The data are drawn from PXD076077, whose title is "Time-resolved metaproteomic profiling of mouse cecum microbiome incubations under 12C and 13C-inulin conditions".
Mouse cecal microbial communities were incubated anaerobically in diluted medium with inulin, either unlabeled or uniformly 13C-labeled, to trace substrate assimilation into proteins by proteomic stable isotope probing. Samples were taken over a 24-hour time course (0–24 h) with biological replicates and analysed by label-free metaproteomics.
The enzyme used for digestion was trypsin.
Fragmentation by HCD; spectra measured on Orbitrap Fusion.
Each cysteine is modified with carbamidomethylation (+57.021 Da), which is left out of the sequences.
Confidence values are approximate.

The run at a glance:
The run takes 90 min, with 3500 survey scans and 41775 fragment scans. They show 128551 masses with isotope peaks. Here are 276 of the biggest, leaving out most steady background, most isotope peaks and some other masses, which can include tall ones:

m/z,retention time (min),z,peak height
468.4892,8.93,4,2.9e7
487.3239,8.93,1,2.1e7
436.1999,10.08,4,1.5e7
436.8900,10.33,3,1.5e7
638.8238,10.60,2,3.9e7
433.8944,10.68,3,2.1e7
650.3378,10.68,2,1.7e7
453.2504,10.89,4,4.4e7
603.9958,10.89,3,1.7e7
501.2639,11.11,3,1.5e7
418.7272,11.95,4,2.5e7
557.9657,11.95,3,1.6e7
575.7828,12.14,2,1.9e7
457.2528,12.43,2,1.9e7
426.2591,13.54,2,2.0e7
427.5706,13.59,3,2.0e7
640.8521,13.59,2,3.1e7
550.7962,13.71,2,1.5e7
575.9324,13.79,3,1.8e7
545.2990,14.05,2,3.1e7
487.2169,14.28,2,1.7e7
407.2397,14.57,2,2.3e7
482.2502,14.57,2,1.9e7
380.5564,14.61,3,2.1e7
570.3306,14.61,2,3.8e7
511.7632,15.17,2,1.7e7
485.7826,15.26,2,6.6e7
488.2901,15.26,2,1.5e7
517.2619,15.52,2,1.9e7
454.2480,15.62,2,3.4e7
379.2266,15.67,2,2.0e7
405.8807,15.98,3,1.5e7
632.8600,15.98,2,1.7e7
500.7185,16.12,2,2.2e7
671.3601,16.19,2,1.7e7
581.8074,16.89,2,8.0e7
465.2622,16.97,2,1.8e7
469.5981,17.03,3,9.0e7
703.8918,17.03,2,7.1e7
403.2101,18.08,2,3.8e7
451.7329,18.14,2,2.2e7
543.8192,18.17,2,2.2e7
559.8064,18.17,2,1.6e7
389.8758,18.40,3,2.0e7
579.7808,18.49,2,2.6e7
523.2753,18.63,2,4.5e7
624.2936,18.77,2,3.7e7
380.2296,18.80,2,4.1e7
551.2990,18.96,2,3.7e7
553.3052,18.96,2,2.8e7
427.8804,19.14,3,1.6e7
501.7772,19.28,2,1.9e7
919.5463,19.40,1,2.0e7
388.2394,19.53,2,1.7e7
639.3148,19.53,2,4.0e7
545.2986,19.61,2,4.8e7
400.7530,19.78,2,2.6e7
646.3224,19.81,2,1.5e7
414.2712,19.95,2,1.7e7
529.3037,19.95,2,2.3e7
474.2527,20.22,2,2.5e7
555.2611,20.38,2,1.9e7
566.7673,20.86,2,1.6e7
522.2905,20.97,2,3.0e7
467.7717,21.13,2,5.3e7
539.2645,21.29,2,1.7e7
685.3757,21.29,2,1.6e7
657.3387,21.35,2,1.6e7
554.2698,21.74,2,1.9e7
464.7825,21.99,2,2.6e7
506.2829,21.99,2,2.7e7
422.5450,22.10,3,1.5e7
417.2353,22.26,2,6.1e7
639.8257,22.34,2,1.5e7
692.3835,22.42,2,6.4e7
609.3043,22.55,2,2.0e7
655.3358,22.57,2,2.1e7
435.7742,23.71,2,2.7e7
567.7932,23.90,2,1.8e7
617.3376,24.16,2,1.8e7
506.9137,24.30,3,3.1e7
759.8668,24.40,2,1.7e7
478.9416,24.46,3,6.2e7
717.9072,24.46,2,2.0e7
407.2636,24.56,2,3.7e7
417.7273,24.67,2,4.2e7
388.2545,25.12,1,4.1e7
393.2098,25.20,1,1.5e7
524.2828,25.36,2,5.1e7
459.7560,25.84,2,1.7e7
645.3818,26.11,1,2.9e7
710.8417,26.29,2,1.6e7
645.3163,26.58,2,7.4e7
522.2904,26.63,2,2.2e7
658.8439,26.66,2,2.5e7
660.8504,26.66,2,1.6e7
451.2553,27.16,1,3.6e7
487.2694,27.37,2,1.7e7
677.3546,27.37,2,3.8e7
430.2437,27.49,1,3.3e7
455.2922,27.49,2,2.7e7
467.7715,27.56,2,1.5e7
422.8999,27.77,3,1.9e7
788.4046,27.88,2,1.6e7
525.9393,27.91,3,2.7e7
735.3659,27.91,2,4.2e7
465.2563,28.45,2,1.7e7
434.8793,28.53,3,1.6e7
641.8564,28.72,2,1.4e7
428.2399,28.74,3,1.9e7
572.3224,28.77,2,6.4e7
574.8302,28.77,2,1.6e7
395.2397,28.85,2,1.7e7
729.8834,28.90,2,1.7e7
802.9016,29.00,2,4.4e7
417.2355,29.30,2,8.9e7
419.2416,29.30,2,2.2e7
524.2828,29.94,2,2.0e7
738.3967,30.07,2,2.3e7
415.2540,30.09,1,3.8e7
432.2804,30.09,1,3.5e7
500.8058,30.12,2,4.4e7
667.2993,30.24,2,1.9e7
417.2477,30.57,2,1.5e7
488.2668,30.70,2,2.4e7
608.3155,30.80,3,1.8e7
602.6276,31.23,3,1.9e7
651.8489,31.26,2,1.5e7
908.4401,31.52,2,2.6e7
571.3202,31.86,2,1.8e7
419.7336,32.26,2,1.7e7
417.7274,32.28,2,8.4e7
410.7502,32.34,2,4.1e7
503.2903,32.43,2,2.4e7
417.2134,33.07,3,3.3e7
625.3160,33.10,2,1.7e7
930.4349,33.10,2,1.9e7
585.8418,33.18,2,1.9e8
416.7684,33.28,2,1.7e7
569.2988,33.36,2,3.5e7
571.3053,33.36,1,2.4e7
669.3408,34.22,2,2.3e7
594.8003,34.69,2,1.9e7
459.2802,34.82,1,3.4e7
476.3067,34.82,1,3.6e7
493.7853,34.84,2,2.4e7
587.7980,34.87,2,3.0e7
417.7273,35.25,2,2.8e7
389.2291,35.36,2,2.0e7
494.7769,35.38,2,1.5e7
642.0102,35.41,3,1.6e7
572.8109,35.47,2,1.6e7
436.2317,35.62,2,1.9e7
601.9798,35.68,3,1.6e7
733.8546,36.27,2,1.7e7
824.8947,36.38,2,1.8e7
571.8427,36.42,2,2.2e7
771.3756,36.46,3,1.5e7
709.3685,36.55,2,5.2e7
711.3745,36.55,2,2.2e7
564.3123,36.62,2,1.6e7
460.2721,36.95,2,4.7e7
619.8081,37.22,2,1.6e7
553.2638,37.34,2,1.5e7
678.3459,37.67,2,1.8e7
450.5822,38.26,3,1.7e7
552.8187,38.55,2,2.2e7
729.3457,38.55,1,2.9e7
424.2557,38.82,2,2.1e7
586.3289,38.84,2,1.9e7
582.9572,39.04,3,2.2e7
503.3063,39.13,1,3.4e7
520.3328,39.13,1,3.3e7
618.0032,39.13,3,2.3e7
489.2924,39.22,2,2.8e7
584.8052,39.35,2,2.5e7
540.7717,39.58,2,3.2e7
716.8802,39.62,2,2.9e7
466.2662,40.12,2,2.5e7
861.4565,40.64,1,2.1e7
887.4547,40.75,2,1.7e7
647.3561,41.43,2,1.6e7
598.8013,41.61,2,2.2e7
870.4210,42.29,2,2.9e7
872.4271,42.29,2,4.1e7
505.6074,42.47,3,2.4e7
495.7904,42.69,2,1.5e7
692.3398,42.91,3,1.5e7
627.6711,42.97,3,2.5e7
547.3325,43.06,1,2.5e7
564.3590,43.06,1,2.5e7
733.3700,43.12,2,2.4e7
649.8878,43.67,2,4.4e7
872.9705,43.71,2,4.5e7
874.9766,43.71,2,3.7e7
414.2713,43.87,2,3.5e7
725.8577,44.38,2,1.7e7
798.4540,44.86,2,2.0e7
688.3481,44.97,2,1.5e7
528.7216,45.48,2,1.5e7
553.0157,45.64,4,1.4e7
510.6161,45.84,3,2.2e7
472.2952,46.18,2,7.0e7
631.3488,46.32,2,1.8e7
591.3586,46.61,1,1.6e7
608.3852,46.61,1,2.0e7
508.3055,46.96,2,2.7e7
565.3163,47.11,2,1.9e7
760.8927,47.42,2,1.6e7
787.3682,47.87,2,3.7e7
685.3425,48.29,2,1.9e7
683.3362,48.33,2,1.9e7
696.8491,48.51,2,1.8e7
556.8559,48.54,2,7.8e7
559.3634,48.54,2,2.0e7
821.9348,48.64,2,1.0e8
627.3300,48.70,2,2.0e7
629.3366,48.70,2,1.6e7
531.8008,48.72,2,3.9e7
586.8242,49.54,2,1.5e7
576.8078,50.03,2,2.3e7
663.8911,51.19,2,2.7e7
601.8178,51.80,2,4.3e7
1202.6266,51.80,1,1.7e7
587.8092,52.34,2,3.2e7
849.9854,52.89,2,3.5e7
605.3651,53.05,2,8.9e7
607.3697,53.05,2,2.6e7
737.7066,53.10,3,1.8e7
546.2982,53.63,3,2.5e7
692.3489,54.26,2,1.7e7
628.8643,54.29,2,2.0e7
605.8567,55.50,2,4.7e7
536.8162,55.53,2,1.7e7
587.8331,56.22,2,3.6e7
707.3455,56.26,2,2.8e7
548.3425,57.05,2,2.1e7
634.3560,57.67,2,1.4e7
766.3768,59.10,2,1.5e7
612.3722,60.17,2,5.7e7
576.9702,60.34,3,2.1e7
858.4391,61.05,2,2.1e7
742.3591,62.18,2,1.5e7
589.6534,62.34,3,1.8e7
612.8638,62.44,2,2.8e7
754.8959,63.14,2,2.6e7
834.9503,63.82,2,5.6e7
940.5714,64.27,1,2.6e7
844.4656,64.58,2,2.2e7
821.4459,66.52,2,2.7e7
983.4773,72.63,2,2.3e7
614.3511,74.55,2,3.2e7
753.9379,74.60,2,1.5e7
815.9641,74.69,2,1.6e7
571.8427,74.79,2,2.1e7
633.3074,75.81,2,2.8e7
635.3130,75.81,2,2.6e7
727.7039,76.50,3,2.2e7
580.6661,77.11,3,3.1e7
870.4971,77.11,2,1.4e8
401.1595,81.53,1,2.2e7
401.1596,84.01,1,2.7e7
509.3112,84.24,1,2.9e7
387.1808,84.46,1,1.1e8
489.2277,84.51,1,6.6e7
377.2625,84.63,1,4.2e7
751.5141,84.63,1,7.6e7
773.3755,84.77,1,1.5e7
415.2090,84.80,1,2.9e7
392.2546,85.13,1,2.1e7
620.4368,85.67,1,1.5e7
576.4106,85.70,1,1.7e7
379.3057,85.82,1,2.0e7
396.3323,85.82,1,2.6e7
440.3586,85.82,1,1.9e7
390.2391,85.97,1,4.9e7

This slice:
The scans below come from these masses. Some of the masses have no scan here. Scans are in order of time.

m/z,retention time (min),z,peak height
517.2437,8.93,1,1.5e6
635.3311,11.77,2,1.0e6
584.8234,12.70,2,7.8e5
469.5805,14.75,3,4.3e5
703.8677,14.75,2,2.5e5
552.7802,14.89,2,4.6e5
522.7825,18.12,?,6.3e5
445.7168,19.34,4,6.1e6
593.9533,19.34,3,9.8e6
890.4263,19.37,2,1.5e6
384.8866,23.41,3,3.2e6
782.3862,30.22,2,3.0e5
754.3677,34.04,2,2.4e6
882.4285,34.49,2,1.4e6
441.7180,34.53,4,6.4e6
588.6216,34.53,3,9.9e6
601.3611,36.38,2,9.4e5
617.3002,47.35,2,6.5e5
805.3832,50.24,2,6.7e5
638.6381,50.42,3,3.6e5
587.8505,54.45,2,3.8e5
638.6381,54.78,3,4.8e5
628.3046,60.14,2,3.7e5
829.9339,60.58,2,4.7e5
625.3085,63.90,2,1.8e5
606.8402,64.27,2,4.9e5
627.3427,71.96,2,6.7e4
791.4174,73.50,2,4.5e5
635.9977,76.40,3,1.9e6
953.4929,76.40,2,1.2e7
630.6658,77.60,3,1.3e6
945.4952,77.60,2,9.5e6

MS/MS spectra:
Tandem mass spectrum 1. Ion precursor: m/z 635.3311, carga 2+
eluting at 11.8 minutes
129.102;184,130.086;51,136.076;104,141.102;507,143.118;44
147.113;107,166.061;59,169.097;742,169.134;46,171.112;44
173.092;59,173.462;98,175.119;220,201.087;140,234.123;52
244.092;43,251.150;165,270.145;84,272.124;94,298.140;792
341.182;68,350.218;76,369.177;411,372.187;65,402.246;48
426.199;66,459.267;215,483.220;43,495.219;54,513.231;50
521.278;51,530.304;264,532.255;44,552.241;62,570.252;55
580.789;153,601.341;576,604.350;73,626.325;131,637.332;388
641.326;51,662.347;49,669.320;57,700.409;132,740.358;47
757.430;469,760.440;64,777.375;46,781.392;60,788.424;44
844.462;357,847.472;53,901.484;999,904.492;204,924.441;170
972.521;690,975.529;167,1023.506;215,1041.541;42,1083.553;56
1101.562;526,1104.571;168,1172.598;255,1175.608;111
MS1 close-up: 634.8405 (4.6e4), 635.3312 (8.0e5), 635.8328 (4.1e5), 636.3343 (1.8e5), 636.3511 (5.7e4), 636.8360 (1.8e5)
Marked peaks:
- 141.102: a2
- 143.118: internal VA-CO
- 169.097: b2
- 171.112: internal VA
- 173.092: internal AE-CO
- 175.119: y1
- 201.087: internal AE
- 270.145: a3
- 272.124: internal AEA
- 298.140: b3
- 341.182: a4
- 369.177: b4
- 402.246: y4
- 426.199: b5
- 459.267: y5
- 495.219: b6-H2O
- 513.231: b6
- 530.304: y6
- 552.241: b7-H2O
- 570.252: b7
- 601.341: y7
- 626.325: precursor-H2O(2+)
- 641.326: a8
- 669.320: b8
- 700.409: y8
- 740.358: b9
- 757.430: y9
- 844.462: y10
- 901.484: y11
- 972.521: y12
- 1083.553: y13-H2O
- 1101.562: y13
- 1172.598: y14
Possible identities:
1. PAEAGSGVAAGGAVR: 90%

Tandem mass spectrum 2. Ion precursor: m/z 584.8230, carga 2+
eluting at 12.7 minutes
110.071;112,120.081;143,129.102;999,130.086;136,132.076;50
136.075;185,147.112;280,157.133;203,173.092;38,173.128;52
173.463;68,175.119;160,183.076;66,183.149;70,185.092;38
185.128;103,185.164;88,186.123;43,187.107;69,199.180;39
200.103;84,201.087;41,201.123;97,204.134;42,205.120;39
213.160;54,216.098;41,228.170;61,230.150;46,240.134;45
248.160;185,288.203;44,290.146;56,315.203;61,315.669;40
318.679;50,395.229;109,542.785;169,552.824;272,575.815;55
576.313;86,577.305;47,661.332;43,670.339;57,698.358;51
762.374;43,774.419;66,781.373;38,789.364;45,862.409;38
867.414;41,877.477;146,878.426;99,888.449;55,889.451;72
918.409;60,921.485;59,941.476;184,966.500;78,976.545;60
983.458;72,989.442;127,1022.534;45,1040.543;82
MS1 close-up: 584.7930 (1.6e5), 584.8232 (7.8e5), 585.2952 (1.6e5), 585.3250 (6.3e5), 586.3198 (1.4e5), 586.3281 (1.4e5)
Marked peaks:
- 120.081: imm(F)
- 129.102: y1-H2O
- 130.086: y1-NH3
- 147.112: y1
- 228.170: b2
- 230.150: y2-H2O
- 248.160: y2
- 395.229: y3
- 552.824: precursor-CH4SO(2+)
- 575.815: precursor-H2O(2+)
- 576.313: precursor-NH3(2+)
- 661.332: b6
- 774.419: b7
- 877.477: y8-CH4SO
- 921.485: b8
- 941.476: y8
- 976.545: y9-CH4SO
- 1022.534: b9
- 1040.543: y9
Possible identities:
1. KVGM(ox)TQIFTK: 99%

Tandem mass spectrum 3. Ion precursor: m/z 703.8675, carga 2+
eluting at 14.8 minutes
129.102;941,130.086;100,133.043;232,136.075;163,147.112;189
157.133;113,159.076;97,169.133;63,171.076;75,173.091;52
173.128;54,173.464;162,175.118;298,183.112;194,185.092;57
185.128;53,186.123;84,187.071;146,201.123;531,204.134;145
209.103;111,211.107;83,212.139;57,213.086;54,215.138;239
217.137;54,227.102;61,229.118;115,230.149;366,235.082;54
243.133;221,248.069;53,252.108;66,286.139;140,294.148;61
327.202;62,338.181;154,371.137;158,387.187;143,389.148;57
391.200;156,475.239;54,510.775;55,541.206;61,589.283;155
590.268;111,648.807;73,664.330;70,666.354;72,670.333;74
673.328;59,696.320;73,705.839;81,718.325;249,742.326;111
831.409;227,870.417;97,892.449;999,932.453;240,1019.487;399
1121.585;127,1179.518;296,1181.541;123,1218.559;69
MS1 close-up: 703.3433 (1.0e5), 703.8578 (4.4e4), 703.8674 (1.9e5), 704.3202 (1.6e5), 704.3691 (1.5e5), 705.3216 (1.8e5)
Marked peaks:
- 136.075: imm(Y)
- 159.076: a2
- 175.118: y1
- 187.071: b2
- 286.139: b3
- 327.202: internal TKP
- 338.181: y2
- 387.187: b4
- 510.775: y8(2+)
- 666.354: y5
- 892.449: y7
- 1121.585: y9
Possible identities:
1. GEVTKPETINYR: 95%

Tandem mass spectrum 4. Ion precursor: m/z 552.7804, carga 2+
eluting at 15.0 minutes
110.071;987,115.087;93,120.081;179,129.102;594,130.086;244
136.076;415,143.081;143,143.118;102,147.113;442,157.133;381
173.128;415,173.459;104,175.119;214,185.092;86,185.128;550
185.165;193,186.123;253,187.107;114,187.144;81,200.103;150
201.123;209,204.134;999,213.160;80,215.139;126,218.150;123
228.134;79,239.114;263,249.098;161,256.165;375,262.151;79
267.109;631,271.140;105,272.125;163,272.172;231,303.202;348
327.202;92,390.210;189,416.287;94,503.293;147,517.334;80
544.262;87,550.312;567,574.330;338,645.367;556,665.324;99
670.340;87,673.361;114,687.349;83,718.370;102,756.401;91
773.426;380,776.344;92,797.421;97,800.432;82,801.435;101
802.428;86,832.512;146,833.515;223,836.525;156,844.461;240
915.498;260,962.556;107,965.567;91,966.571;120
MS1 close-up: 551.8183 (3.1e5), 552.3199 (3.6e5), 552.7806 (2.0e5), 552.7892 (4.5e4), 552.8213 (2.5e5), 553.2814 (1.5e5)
Marked peaks:
- 129.102: y1-H2O
- 130.086: y1-NH3
- 147.113: y1
- 186.123: y2-H2O
- 187.107: y2-NH3
- 204.134: y2
- 303.202: y3
- 544.262: precursor-NH3(2+)
- 574.330: y6
Possible identities:
1. TDGEKDVGVGK: 65%

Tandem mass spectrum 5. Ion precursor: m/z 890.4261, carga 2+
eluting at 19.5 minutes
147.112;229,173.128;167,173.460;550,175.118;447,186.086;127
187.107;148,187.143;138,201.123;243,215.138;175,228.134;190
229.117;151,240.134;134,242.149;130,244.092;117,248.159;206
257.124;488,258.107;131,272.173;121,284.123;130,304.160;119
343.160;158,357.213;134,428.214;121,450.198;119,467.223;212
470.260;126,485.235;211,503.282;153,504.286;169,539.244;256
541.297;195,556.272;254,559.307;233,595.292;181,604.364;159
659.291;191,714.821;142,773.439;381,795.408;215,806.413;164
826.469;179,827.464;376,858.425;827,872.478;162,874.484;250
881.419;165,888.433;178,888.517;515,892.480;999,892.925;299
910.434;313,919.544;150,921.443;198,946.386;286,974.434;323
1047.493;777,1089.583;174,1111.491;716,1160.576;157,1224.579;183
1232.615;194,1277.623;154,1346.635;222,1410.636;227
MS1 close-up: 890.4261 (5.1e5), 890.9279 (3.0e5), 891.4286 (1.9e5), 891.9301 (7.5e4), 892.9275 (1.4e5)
Marked peaks:
- 175.118: y1
- 257.124: b3
- 343.160: internal NLD
- 467.223: b5-H2O
- 485.235: b5
- 539.244: b6-NH3
- 556.272: b6
- 595.292: y5-CH4SO
- 659.291: y5
- 795.408: y7-CH4SO
- 806.413: b8
- 858.425: precursor-CH4SO(2+)
- 881.419: precursor-H2O(2+)
- 910.434: y8-CH4SO
- 921.443: b9
- 974.434: y8
- 1047.493: y9-CH4SO
- 1111.491: y9
- 1160.576: y10-CH4SO
- 1224.579: y10
- 1346.635: y12-CH4SO
- 1410.636: y12
Possible identities:
1. AANLDAIHDTVHEM(ox)AR: 99%

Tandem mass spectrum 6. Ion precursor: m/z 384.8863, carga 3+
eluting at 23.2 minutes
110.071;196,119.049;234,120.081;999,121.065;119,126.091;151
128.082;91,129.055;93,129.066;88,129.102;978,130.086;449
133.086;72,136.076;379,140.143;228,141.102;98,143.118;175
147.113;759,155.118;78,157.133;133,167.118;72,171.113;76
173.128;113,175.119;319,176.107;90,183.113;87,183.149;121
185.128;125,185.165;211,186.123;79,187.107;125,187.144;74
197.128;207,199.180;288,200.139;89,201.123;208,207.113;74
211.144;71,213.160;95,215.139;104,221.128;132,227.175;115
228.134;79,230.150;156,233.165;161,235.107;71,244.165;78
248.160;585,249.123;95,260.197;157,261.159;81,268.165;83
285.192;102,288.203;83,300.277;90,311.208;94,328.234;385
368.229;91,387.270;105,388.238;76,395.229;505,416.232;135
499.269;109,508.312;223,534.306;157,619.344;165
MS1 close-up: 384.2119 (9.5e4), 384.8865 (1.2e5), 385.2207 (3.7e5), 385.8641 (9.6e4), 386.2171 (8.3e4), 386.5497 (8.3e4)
Against scan 2, the neutral mass is about 15.99 Da lighter. Shared peaks include scan 2's y1, y2 and y3.
Marked peaks:
- 120.081: imm(F)
- 129.102: y1-H2O
- 130.086: y1-NH3
- 147.113: y1
- 211.144: b2-NH3
- 230.150: y2-H2O
- 248.160: y2
- 268.165: b3-NH3
- 285.192: b3
- 388.238: a4
- 395.229: y3
- 416.232: b4
- 499.269: b5-H2O
- 508.312: y4
- 619.344: y5-NH3
Possible identities:
1. KVGMTQIFTK: 99%

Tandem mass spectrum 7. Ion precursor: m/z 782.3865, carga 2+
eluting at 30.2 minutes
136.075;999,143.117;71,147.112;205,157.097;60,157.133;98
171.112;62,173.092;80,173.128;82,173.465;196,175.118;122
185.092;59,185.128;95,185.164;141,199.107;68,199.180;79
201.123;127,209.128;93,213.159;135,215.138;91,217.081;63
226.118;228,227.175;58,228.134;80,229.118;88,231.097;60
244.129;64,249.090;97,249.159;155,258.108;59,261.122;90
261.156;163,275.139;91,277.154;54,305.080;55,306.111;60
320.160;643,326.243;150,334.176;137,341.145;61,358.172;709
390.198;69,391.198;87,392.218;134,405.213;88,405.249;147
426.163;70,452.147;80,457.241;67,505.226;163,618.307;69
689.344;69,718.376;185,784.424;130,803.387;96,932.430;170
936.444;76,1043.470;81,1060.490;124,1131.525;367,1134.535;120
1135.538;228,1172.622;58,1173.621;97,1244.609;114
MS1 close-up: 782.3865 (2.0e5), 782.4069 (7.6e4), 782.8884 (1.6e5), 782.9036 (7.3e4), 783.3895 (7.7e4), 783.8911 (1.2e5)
Marked peaks:
- 136.075: imm(Y)
- 147.112: y1
- 157.097: b2
- 244.129: y2-NH3
- 261.156: y2
- 320.160: b3
- 334.176: internal GYI
- 390.198: y3
- 405.213: internal GYIA
- 505.226: y4
- 618.307: y5
- 689.344: y6
- 803.387: y7
- 932.430: y8
- 1043.470: y9-NH3
- 1060.490: y9
- 1131.525: y10
- 1244.609: y11
Possible identities:
1. VGYIAQENALDENK: 99%

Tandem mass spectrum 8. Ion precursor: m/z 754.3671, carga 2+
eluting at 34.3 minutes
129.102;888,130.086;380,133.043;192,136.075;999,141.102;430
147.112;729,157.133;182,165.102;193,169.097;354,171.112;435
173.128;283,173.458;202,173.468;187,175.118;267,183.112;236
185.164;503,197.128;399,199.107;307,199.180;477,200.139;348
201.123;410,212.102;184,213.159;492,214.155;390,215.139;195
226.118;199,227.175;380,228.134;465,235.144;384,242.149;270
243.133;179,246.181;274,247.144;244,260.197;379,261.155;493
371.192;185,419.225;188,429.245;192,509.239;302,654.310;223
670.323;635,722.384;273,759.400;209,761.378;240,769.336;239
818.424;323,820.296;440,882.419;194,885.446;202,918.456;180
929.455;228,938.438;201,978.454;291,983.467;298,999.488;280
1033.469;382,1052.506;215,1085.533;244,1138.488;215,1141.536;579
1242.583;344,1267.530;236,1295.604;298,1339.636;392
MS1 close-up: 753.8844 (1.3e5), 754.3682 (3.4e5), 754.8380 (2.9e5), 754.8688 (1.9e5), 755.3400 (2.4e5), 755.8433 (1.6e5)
Marked peaks:
- 129.102: y1-H2O
- 130.086: y1-NH3
- 141.102: a2
- 147.112: y1
- 169.097: b2
- 654.310: y6
- 670.323: y13(2+)
- 769.336: y7
- 882.419: y8
- 983.467: y9
- 1141.536: y11
- 1242.583: y12
- 1339.636: y13
Possible identities:
1. PAPTGTTLDFSDASK: 99%

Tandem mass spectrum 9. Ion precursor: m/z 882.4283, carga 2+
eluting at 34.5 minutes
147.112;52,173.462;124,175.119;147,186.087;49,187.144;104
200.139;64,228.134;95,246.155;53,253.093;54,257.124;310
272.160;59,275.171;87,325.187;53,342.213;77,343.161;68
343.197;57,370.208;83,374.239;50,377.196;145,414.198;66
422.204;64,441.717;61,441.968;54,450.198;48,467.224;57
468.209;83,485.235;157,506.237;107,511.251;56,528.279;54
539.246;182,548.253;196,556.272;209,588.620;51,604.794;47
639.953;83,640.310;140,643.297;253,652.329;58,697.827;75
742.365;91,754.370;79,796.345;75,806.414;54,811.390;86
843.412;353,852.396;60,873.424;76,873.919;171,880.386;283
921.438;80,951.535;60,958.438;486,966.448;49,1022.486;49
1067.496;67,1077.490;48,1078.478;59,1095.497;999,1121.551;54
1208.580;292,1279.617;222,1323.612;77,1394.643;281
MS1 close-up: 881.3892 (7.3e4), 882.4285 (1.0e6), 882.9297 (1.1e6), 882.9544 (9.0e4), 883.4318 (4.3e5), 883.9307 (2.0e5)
Against scan 5, this peptide measures about 16.00 Da lighter. Shared peaks include that scan's b3, b5, b6, b8, b9 and y1. Moved by the same mass: that scan's y5 to 643.297, y8 to 958.438, y9 to 1095.497, y10 to 1208.580, y12 to 1394.643.
Marked peaks:
- 175.119: y1
- 186.087: internal AN
- 200.139: internal NL-CO
- 228.134: internal NL
- 246.155: y2
- 253.093: internal HD
- 257.124: b3
- 342.213: a4
- 343.161: internal NLD
- 370.208: b4
- 377.196: y3
- 414.198: internal ANLD
- 467.224: b5-H2O
- 468.209: b5-NH3
- 485.235: b5
- 506.237: y4
- 528.279: a6
- 539.246: b6-NH3
- 548.253: y9(2+)
- 556.272: b6
- 604.794: y10(2+)
- 640.310: y11(2+)
- 643.297: y5
- 652.329: b7-NH3
- 697.827: y12(2+)
- 742.365: y6
- 754.370: y13(2+)
- 806.414: b8
- 811.390: y14(2+)
- 843.412: y7
- 873.424: precursor-H2O(2+)
- 873.919: precursor-NH3(2+)
- 921.438: b9
- 958.438: y8
- 1022.486: b10
- 1077.490: y9-H2O
- 1078.478: y9-NH3
- 1095.497: y9
- 1121.551: b11
- 1208.580: y10
- 1279.617: y11
- 1394.643: y12
Possible identities:
1. AANLDAIHDTVHEMAR: 99%

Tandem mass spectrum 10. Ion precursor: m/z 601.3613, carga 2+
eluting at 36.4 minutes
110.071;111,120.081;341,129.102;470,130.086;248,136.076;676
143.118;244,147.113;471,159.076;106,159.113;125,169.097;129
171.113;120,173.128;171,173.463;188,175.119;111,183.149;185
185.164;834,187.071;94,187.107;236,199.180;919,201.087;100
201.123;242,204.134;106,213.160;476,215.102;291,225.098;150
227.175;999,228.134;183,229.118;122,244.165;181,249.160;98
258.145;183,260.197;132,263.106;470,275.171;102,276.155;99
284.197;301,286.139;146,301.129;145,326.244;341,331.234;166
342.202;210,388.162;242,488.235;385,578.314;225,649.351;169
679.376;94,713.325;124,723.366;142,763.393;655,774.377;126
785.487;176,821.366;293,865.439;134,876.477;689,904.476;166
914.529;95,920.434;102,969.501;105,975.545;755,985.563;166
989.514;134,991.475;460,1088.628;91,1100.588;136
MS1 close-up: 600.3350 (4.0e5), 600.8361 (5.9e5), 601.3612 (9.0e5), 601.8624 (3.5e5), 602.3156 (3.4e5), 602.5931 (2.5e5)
Marked peaks:
- 129.102: y1-H2O
- 130.086: y1-NH3
- 147.113: y1
- 199.180: a2
- 227.175: b2
- 260.197: y2
- 326.244: b3
- 578.314: y6
- 649.351: y7
- 763.393: y8
- 876.477: y9
- 975.545: y10
- 1088.628: y11
Possible identities:
1. ILVINAGSSSLK: 99%

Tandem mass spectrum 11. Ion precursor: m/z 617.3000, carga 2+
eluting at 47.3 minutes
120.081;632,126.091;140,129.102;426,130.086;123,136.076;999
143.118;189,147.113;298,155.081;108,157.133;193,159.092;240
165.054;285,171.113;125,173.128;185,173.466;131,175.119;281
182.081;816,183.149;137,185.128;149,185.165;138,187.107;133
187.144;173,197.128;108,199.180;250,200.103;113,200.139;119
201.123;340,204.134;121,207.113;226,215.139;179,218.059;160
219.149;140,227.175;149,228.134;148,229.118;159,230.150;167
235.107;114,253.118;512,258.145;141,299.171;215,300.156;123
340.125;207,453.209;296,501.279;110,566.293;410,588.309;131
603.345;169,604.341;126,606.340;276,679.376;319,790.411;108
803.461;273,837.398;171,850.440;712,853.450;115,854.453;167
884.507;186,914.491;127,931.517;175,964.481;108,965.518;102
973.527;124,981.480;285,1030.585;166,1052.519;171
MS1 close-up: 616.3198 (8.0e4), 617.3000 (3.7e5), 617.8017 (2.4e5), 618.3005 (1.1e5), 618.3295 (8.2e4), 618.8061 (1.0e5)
Marked peaks:
- 136.076: imm(Y)
- 182.081: y1
- 228.134: internal IGG
- 235.107: y2-H2O
- 253.118: y2
- 340.125: b3
- 453.209: b4
- 566.293: b5
- 679.376: b6
- 850.440: b9
- 981.480: b10
- 1052.519: b11
Possible identities:
1. SDHILIGGGMAY: 99%

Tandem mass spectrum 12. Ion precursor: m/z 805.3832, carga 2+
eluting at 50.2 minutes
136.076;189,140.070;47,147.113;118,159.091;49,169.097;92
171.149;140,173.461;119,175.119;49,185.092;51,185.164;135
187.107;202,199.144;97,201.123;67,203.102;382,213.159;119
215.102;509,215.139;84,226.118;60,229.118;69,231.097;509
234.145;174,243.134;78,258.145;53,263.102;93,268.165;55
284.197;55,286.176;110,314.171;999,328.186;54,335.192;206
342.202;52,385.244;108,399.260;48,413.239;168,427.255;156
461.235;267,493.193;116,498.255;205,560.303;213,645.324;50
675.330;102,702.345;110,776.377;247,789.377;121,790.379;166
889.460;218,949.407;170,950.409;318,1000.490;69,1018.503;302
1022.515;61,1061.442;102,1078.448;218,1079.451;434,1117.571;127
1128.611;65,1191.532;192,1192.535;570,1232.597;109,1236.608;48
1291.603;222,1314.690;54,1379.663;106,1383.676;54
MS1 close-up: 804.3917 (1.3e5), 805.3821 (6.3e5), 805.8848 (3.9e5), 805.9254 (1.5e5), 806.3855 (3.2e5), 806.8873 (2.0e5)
Marked peaks:
- 147.113: y1
- 203.102: a2
- 231.097: b2
- 258.145: y2-H2O
- 342.202: internal VEL
- 461.235: y4
- 493.193: b4
- 560.303: y5
- 675.330: y6
- 776.377: y7
- 889.460: y8
- 1000.490: y9-H2O
- 1018.503: y9
- 1117.571: y10
- 1232.597: y11
- 1379.663: y12
Possible identities:
1. TEFDVELTDVGQEK: 99%

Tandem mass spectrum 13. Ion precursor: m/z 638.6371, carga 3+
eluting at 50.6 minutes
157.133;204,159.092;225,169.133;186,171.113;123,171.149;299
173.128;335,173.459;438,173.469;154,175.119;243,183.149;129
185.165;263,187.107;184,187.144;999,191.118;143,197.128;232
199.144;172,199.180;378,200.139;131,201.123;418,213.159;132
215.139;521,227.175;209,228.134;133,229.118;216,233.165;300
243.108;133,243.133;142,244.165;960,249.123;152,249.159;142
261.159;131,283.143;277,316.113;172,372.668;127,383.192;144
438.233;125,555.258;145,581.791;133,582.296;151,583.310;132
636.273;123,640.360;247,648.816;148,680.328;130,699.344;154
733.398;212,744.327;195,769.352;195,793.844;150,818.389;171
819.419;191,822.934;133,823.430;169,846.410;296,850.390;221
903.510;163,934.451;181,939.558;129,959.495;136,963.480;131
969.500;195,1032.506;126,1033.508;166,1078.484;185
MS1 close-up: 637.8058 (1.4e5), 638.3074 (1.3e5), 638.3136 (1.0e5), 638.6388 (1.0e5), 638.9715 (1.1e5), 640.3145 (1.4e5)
Marked peaks:
- 175.119: y1
- 187.144: a2
- 197.128: b2-H2O
- 215.139: b2
- 372.668: y6(2+)
- 636.273: y10(2+)
- 680.328: y6-CH4SO
- 744.327: y6
- 793.844: y13(2+)
- 818.389: y14-CH4SO(2+)
- 850.390: y14(2+)
Possible identities:
1. TLIDSLHEFNPM(ox)MGHR: 45%
2. TLIDSLHEFNPMM(ox)GHR: 45%
Another precursor seems to contribute: EGEIFNFYQK (2+, m/z 637.81): b3 316.113, y3 438.233, y5 699.344, y6 846.410, y7 959.495

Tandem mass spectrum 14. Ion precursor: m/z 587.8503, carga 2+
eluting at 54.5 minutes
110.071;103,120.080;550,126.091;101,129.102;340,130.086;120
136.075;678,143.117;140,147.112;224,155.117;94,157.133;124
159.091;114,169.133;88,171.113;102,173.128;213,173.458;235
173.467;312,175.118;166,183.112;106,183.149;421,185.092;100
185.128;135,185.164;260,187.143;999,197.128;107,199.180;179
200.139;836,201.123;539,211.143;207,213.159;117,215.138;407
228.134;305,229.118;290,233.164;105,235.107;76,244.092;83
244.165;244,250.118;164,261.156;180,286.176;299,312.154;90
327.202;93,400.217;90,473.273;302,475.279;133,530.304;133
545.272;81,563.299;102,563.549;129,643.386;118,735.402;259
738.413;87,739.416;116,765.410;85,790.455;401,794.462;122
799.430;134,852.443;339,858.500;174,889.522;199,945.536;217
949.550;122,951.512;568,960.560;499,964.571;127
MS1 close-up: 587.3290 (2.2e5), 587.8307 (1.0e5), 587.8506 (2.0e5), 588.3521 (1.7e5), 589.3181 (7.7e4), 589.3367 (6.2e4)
Marked peaks:
- 120.080: imm(F)
- 175.118: y1
- 187.143: a2
- 197.128: b2-H2O
- 215.138: b2
- 286.176: b3
- 530.304: y4
- 643.386: y5
- 790.455: y6
- 889.522: y7
- 960.560: y8
Possible identities:
1. TIAVFINQIR: 99%

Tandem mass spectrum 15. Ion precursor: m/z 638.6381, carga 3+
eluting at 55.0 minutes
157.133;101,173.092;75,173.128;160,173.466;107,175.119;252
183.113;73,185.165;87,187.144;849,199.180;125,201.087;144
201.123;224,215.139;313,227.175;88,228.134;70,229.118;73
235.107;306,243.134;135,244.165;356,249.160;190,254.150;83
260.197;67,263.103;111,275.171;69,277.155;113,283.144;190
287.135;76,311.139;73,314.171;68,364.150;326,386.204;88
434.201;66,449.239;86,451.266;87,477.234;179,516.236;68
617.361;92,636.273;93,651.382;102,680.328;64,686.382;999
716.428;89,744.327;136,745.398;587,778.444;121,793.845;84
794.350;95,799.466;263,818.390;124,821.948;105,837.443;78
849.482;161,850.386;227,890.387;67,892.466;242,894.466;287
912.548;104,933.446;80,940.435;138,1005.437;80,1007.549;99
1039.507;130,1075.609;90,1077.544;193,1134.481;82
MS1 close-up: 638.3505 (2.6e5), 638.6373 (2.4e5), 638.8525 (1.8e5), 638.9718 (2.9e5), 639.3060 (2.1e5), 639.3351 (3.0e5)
Marked peaks:
- 175.119: y1
- 187.144: a2
- 215.139: b2
- 364.150: y6-NH3(2+)
- 516.236: y4
- 636.273: y10(2+)
- 680.328: y6-CH4SO
- 744.327: y6
- 793.845: y13(2+)
- 794.350: y13(2+) isotope
- 818.390: y14-CH4SO(2+)
- 850.386: y14(2+)
- 1005.437: y8
- 1134.481: y9
Possible identities:
1. TLIDSLHEFNPMM(ox)GHR: 90%
2. TLIDSLHEFNPM(ox)MGHR: 10%

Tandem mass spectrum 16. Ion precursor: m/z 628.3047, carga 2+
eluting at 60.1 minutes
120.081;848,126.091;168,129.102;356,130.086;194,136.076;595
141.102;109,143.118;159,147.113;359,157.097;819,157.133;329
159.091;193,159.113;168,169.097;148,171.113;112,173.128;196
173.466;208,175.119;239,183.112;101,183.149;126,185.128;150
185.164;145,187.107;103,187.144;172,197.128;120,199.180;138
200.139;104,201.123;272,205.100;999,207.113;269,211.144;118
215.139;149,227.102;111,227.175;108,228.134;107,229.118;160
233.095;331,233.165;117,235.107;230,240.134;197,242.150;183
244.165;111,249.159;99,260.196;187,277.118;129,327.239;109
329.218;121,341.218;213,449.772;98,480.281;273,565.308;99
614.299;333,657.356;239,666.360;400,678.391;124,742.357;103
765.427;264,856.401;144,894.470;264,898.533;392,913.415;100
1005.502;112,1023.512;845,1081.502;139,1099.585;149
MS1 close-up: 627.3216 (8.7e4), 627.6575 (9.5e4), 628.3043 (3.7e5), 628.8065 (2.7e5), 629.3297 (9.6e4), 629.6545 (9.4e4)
Marked peaks:
- 129.102: y1-H2O
- 130.086: y1-NH3
- 136.076: imm(Y)
- 147.113: y1
- 159.091: imm(W)
- 205.100: a2
- 233.095: b2
- 260.196: y2
- 480.281: y4
- 666.360: y5
- 765.427: y6
- 894.470: y7
- 1005.502: y8-H2O
- 1023.512: y8
Possible identities:
1. TMEEVWGYLK: 99%

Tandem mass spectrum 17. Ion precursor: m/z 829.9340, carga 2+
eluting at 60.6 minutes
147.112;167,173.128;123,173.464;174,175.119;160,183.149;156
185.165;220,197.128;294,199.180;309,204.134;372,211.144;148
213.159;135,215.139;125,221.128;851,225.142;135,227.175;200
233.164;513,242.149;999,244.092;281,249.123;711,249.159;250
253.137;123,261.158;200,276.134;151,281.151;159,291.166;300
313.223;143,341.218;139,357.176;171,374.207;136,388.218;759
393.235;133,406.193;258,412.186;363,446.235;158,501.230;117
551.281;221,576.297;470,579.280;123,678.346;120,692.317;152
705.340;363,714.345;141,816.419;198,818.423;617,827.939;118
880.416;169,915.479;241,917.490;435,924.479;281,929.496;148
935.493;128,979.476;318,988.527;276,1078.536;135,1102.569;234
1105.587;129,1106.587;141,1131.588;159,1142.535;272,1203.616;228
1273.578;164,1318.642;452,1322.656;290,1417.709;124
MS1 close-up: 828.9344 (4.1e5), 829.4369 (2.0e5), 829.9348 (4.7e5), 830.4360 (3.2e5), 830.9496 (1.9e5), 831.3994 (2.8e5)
Marked peaks:
- 147.112: y1
- 204.134: y2
- 242.149: b3
- 291.166: y3
- 313.223: a4
- 341.218: b4
- 406.193: y4
- 576.297: y6
- 705.340: y7
- 818.423: y8
- 917.490: y9
- 988.527: y10
- 1102.569: y11
- 1203.616: y12
- 1318.642: y13
- 1417.709: y14
Possible identities:
1. GALVDTNAVIEGLDSGK: 99%

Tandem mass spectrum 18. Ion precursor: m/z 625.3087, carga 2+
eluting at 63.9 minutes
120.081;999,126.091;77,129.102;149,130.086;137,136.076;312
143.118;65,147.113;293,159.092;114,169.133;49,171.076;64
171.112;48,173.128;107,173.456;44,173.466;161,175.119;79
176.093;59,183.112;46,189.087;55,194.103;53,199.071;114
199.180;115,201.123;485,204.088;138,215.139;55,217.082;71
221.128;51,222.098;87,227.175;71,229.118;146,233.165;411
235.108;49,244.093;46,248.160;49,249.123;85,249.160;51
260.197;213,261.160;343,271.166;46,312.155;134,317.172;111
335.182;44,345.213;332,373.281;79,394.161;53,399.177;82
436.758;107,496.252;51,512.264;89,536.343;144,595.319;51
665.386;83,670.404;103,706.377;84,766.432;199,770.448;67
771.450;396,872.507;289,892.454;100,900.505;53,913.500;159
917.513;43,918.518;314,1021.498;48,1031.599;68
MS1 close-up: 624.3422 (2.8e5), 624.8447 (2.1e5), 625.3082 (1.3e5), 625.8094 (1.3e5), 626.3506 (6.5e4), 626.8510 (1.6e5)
Marked peaks:
- 120.081: imm(F)
- 129.102: y1-H2O
- 130.086: y1-NH3
- 147.113: y1
- 159.092: imm(W)
- 201.123: a2
- 229.118: b2
- 248.160: y2
- 345.213: y3
- 706.377: y6
- 892.454: y7
- 1021.498: y8
Possible identities:
1. DLEWDFVPTK: 99%

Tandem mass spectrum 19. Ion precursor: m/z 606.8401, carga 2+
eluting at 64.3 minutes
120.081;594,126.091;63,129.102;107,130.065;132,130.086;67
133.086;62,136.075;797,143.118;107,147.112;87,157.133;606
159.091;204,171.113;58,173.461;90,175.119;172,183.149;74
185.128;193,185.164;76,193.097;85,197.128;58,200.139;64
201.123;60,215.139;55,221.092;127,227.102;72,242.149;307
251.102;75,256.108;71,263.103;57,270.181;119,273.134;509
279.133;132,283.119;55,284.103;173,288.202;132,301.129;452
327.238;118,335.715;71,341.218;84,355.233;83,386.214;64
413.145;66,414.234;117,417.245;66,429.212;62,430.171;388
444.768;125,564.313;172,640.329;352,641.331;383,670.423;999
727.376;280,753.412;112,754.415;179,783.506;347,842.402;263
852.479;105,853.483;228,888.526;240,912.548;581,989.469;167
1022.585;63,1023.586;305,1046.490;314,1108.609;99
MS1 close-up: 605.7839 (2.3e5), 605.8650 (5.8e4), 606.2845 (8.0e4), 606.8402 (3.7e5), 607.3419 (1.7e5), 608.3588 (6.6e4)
Marked peaks:
- 159.091: imm(W)
- 175.119: y1
- 273.134: a2
- 283.119: b2-H2O
- 284.103: b2-NH3
- 288.202: y2
- 301.129: b2
- 335.715: y6(2+)
- 413.145: b3-NH3
- 430.171: b3
- 670.423: y6
- 783.506: y7
- 912.548: y8
Possible identities:
1. WNELPTALLR: 99%

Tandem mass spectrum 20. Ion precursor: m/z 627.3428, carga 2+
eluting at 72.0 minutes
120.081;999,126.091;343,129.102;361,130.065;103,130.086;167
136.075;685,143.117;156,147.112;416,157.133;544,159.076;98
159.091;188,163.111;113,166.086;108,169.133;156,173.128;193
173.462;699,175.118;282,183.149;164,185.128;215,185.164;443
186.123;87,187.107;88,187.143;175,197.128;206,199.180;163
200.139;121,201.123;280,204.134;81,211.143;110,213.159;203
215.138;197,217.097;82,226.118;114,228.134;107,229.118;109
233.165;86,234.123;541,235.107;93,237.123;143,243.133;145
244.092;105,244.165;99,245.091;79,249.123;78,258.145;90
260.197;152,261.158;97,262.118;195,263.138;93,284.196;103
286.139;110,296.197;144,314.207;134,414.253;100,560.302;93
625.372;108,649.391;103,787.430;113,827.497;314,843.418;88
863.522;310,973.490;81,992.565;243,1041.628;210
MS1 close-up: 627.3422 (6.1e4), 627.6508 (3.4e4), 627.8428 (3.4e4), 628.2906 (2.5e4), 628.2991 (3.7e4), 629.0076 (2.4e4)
Marked peaks:
- 120.081: imm(F)
- 129.102: y1-H2O
- 130.086: y1-NH3
- 147.112: y1
- 234.123: a2
- 245.091: b2-NH3
- 260.197: y2
- 262.118: b2
- 649.391: y5
- 863.522: y7
- 992.565: y8
Possible identities:
1. NFETIELFIK: 99%

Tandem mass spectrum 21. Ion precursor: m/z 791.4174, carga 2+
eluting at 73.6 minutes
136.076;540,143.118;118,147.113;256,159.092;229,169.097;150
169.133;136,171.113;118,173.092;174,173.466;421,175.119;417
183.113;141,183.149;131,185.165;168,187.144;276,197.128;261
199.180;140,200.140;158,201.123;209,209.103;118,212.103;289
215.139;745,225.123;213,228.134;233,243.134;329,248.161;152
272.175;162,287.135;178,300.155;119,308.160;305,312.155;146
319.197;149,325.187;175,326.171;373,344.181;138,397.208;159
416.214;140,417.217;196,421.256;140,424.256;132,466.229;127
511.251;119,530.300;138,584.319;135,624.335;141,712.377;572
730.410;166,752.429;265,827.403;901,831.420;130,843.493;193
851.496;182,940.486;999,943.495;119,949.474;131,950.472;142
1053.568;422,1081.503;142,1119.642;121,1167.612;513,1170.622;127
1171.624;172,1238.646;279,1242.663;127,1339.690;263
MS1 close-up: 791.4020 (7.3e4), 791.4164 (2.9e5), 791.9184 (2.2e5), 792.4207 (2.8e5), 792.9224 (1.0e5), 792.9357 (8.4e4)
Marked peaks:
- 136.076: imm(Y)
- 173.092: internal TA
- 175.119: y1
- 200.140: internal NL-CO
- 215.139: a2
- 225.123: b2-H2O
- 228.134: internal NL
- 243.134: b2
- 287.135: internal TAN
- 326.171: b3-H2O
- 344.181: b3
- 397.208: b4-H2O
- 421.256: y3
- 511.251: b5-H2O
- 584.319: y4
- 624.335: b6-H2O
- 712.377: y5
- 827.403: y6
- 940.486: y7
- 1053.568: y8
- 1167.612: y9
- 1238.646: y10
- 1339.690: y11
Possible identities:
1. ELTANLIDQYFVR: 99%

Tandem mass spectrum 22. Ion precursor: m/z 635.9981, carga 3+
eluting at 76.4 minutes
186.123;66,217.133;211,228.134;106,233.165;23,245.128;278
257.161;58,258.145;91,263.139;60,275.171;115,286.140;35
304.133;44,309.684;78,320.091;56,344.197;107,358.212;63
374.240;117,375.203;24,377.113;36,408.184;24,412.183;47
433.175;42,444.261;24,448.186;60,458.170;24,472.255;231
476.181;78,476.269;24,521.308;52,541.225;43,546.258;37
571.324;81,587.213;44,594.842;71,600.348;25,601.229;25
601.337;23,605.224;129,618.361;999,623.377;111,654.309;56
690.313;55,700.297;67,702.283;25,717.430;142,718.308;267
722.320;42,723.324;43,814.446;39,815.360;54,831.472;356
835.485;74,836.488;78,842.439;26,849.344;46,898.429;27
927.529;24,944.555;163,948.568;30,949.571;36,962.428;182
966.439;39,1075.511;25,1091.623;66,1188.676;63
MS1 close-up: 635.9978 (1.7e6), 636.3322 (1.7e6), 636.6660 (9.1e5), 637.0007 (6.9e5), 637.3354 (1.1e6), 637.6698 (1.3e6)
Marked peaks:
- 217.133: internal PF-CO
- 228.134: internal IN
- 245.128: internal PF
- 257.161: y2-H2O
- 258.145: y2-NH3
- 275.171: y2
- 286.140: internal GVE
- 304.133: internal M(ox)GV
- 309.684: y5(2+)
- 320.091: b3
- 344.197: internal VPF
- 358.212: internal IPF
- 374.240: y3
- 375.203: internal FIN
- 377.113: b4
- 412.183: b5-CH4SO
- 433.175: internal M(ox)GVE
- 448.186: a5
- 458.170: b5-H2O
- 472.255: internal PFIN
- 476.181: b5
- 521.308: y4
- 541.225: b6-CH4SO
- 571.324: internal PFINV
- 587.213: b6-H2O
- 594.842: y10(2+)
- 601.337: y5-NH3
- 605.224: b6
- 618.361: y5
- 654.309: b7-CH4SO
- 690.313: a7
- 700.297: b7-H2O
- 717.430: y6
- 718.308: b7
- 814.446: y7-NH3
- 815.360: b8
- 831.472: y7
- 898.429: b9-CH4SO
- 927.529: y8-NH3
- 944.555: y8
- 962.428: b9
- 1075.511: b10
- 1091.623: y9
- 1188.676: y10
Possible identities:
1. GDM(ox)GVEIPFINVPFVQK: 99%

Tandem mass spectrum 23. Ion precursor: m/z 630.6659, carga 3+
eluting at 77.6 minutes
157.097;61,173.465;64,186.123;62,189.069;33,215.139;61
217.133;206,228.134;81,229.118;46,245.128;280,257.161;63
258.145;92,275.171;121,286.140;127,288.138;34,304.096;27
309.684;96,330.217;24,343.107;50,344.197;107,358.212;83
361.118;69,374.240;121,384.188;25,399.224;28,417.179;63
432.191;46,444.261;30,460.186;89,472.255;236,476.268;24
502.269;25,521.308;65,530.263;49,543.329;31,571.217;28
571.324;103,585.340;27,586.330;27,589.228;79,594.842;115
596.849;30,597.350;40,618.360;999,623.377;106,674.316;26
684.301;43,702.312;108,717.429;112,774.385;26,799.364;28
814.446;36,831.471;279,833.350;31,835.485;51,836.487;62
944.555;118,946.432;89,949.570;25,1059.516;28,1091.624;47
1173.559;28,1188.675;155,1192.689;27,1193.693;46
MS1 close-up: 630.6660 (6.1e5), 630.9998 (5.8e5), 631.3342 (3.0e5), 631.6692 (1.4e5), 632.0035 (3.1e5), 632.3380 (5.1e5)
Compared with scan 22, this peptide measures about 16.00 Da lighter. Recurring here: scan 22's y5, y5(2+), y6, y7, y8, y9, y10 and y10(2+). Moved by the same mass: that scan's b3 to 304.096, b4 to 361.118, b5 to 460.186, b6 to 589.228, b7 to 702.312.
Marked peaks:
- 157.097: internal GV
- 189.069: internal MG
- 217.133: internal PF-CO
- 228.134: internal IN
- 229.118: internal VE
- 245.128: internal PF
- 257.161: y2-H2O
- 258.145: y2-NH3
- 275.171: y2
- 286.140: internal GVE
- 288.138: internal MGV
- 304.096: b3
- 309.684: y5(2+)
- 343.107: b4-H2O
- 344.197: internal VPF
- 358.212: internal IPF
- 361.118: b4
- 374.240: y3
- 399.224: internal GVEI
- 417.179: internal MGVE
- 432.191: a5
- 460.186: b5
- 472.255: internal PFIN
- 521.308: y4
- 571.217: b6-H2O
- 571.324: internal PFINV
- 586.330: y10-NH3(2+)
- 589.228: b6
- 594.842: y10(2+)
- 618.360: y5
- 674.316: a7
- 684.301: b7-H2O
- 702.312: b7
- 717.429: y6
- 799.364: b8
- 814.446: y7-NH3
- 831.471: y7
- 944.555: y8
- 946.432: b9
- 1059.516: b10
- 1091.624: y9
- 1173.559: b11
- 1188.675: y10
Possible identities:
1. GDMGVEIPFINVPFVQK: 99%

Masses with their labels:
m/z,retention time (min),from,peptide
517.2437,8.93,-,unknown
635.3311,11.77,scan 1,PAEAGSGVAAGGAVR
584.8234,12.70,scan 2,KVGM(ox)TQIFTK
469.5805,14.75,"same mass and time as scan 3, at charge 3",GEVTKPETINYR
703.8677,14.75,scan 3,GEVTKPETINYR
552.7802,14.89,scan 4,TDGEKDVGVGK (uncertain)
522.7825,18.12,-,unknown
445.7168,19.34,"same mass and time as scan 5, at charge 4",AANLDAIHDTVHEM(ox)AR
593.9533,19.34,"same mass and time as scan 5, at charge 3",AANLDAIHDTVHEM(ox)AR
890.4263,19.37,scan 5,AANLDAIHDTVHEM(ox)AR
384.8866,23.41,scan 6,KVGMTQIFTK
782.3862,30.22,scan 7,VGYIAQENALDENK
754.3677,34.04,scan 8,PAPTGTTLDFSDASK
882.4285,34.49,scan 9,AANLDAIHDTVHEMAR
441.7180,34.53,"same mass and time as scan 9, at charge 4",AANLDAIHDTVHEMAR
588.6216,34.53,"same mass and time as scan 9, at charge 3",AANLDAIHDTVHEMAR
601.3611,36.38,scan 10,ILVINAGSSSLK
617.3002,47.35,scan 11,SDHILIGGGMAY
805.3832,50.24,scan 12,TEFDVELTDVGQEK
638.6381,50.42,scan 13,TLIDSLHEFNPM(ox)MGHR (site uncertain)
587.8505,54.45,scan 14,TIAVFINQIR
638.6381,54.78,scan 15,TLIDSLHEFNPMM(ox)GHR (site uncertain)
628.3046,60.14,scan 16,TMEEVWGYLK
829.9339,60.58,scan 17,GALVDTNAVIEGLDSGK
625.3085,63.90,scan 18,DLEWDFVPTK
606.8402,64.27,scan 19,WNELPTALLR
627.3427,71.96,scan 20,NFETIELFIK
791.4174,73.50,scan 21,ELTANLIDQYFVR
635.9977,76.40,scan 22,GDM(ox)GVEIPFINVPFVQK
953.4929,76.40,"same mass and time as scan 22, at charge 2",GDM(ox)GVEIPFINVPFVQK
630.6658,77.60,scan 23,GDMGVEIPFINVPFVQK
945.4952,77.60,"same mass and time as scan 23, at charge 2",GDMGVEIPFINVPFVQK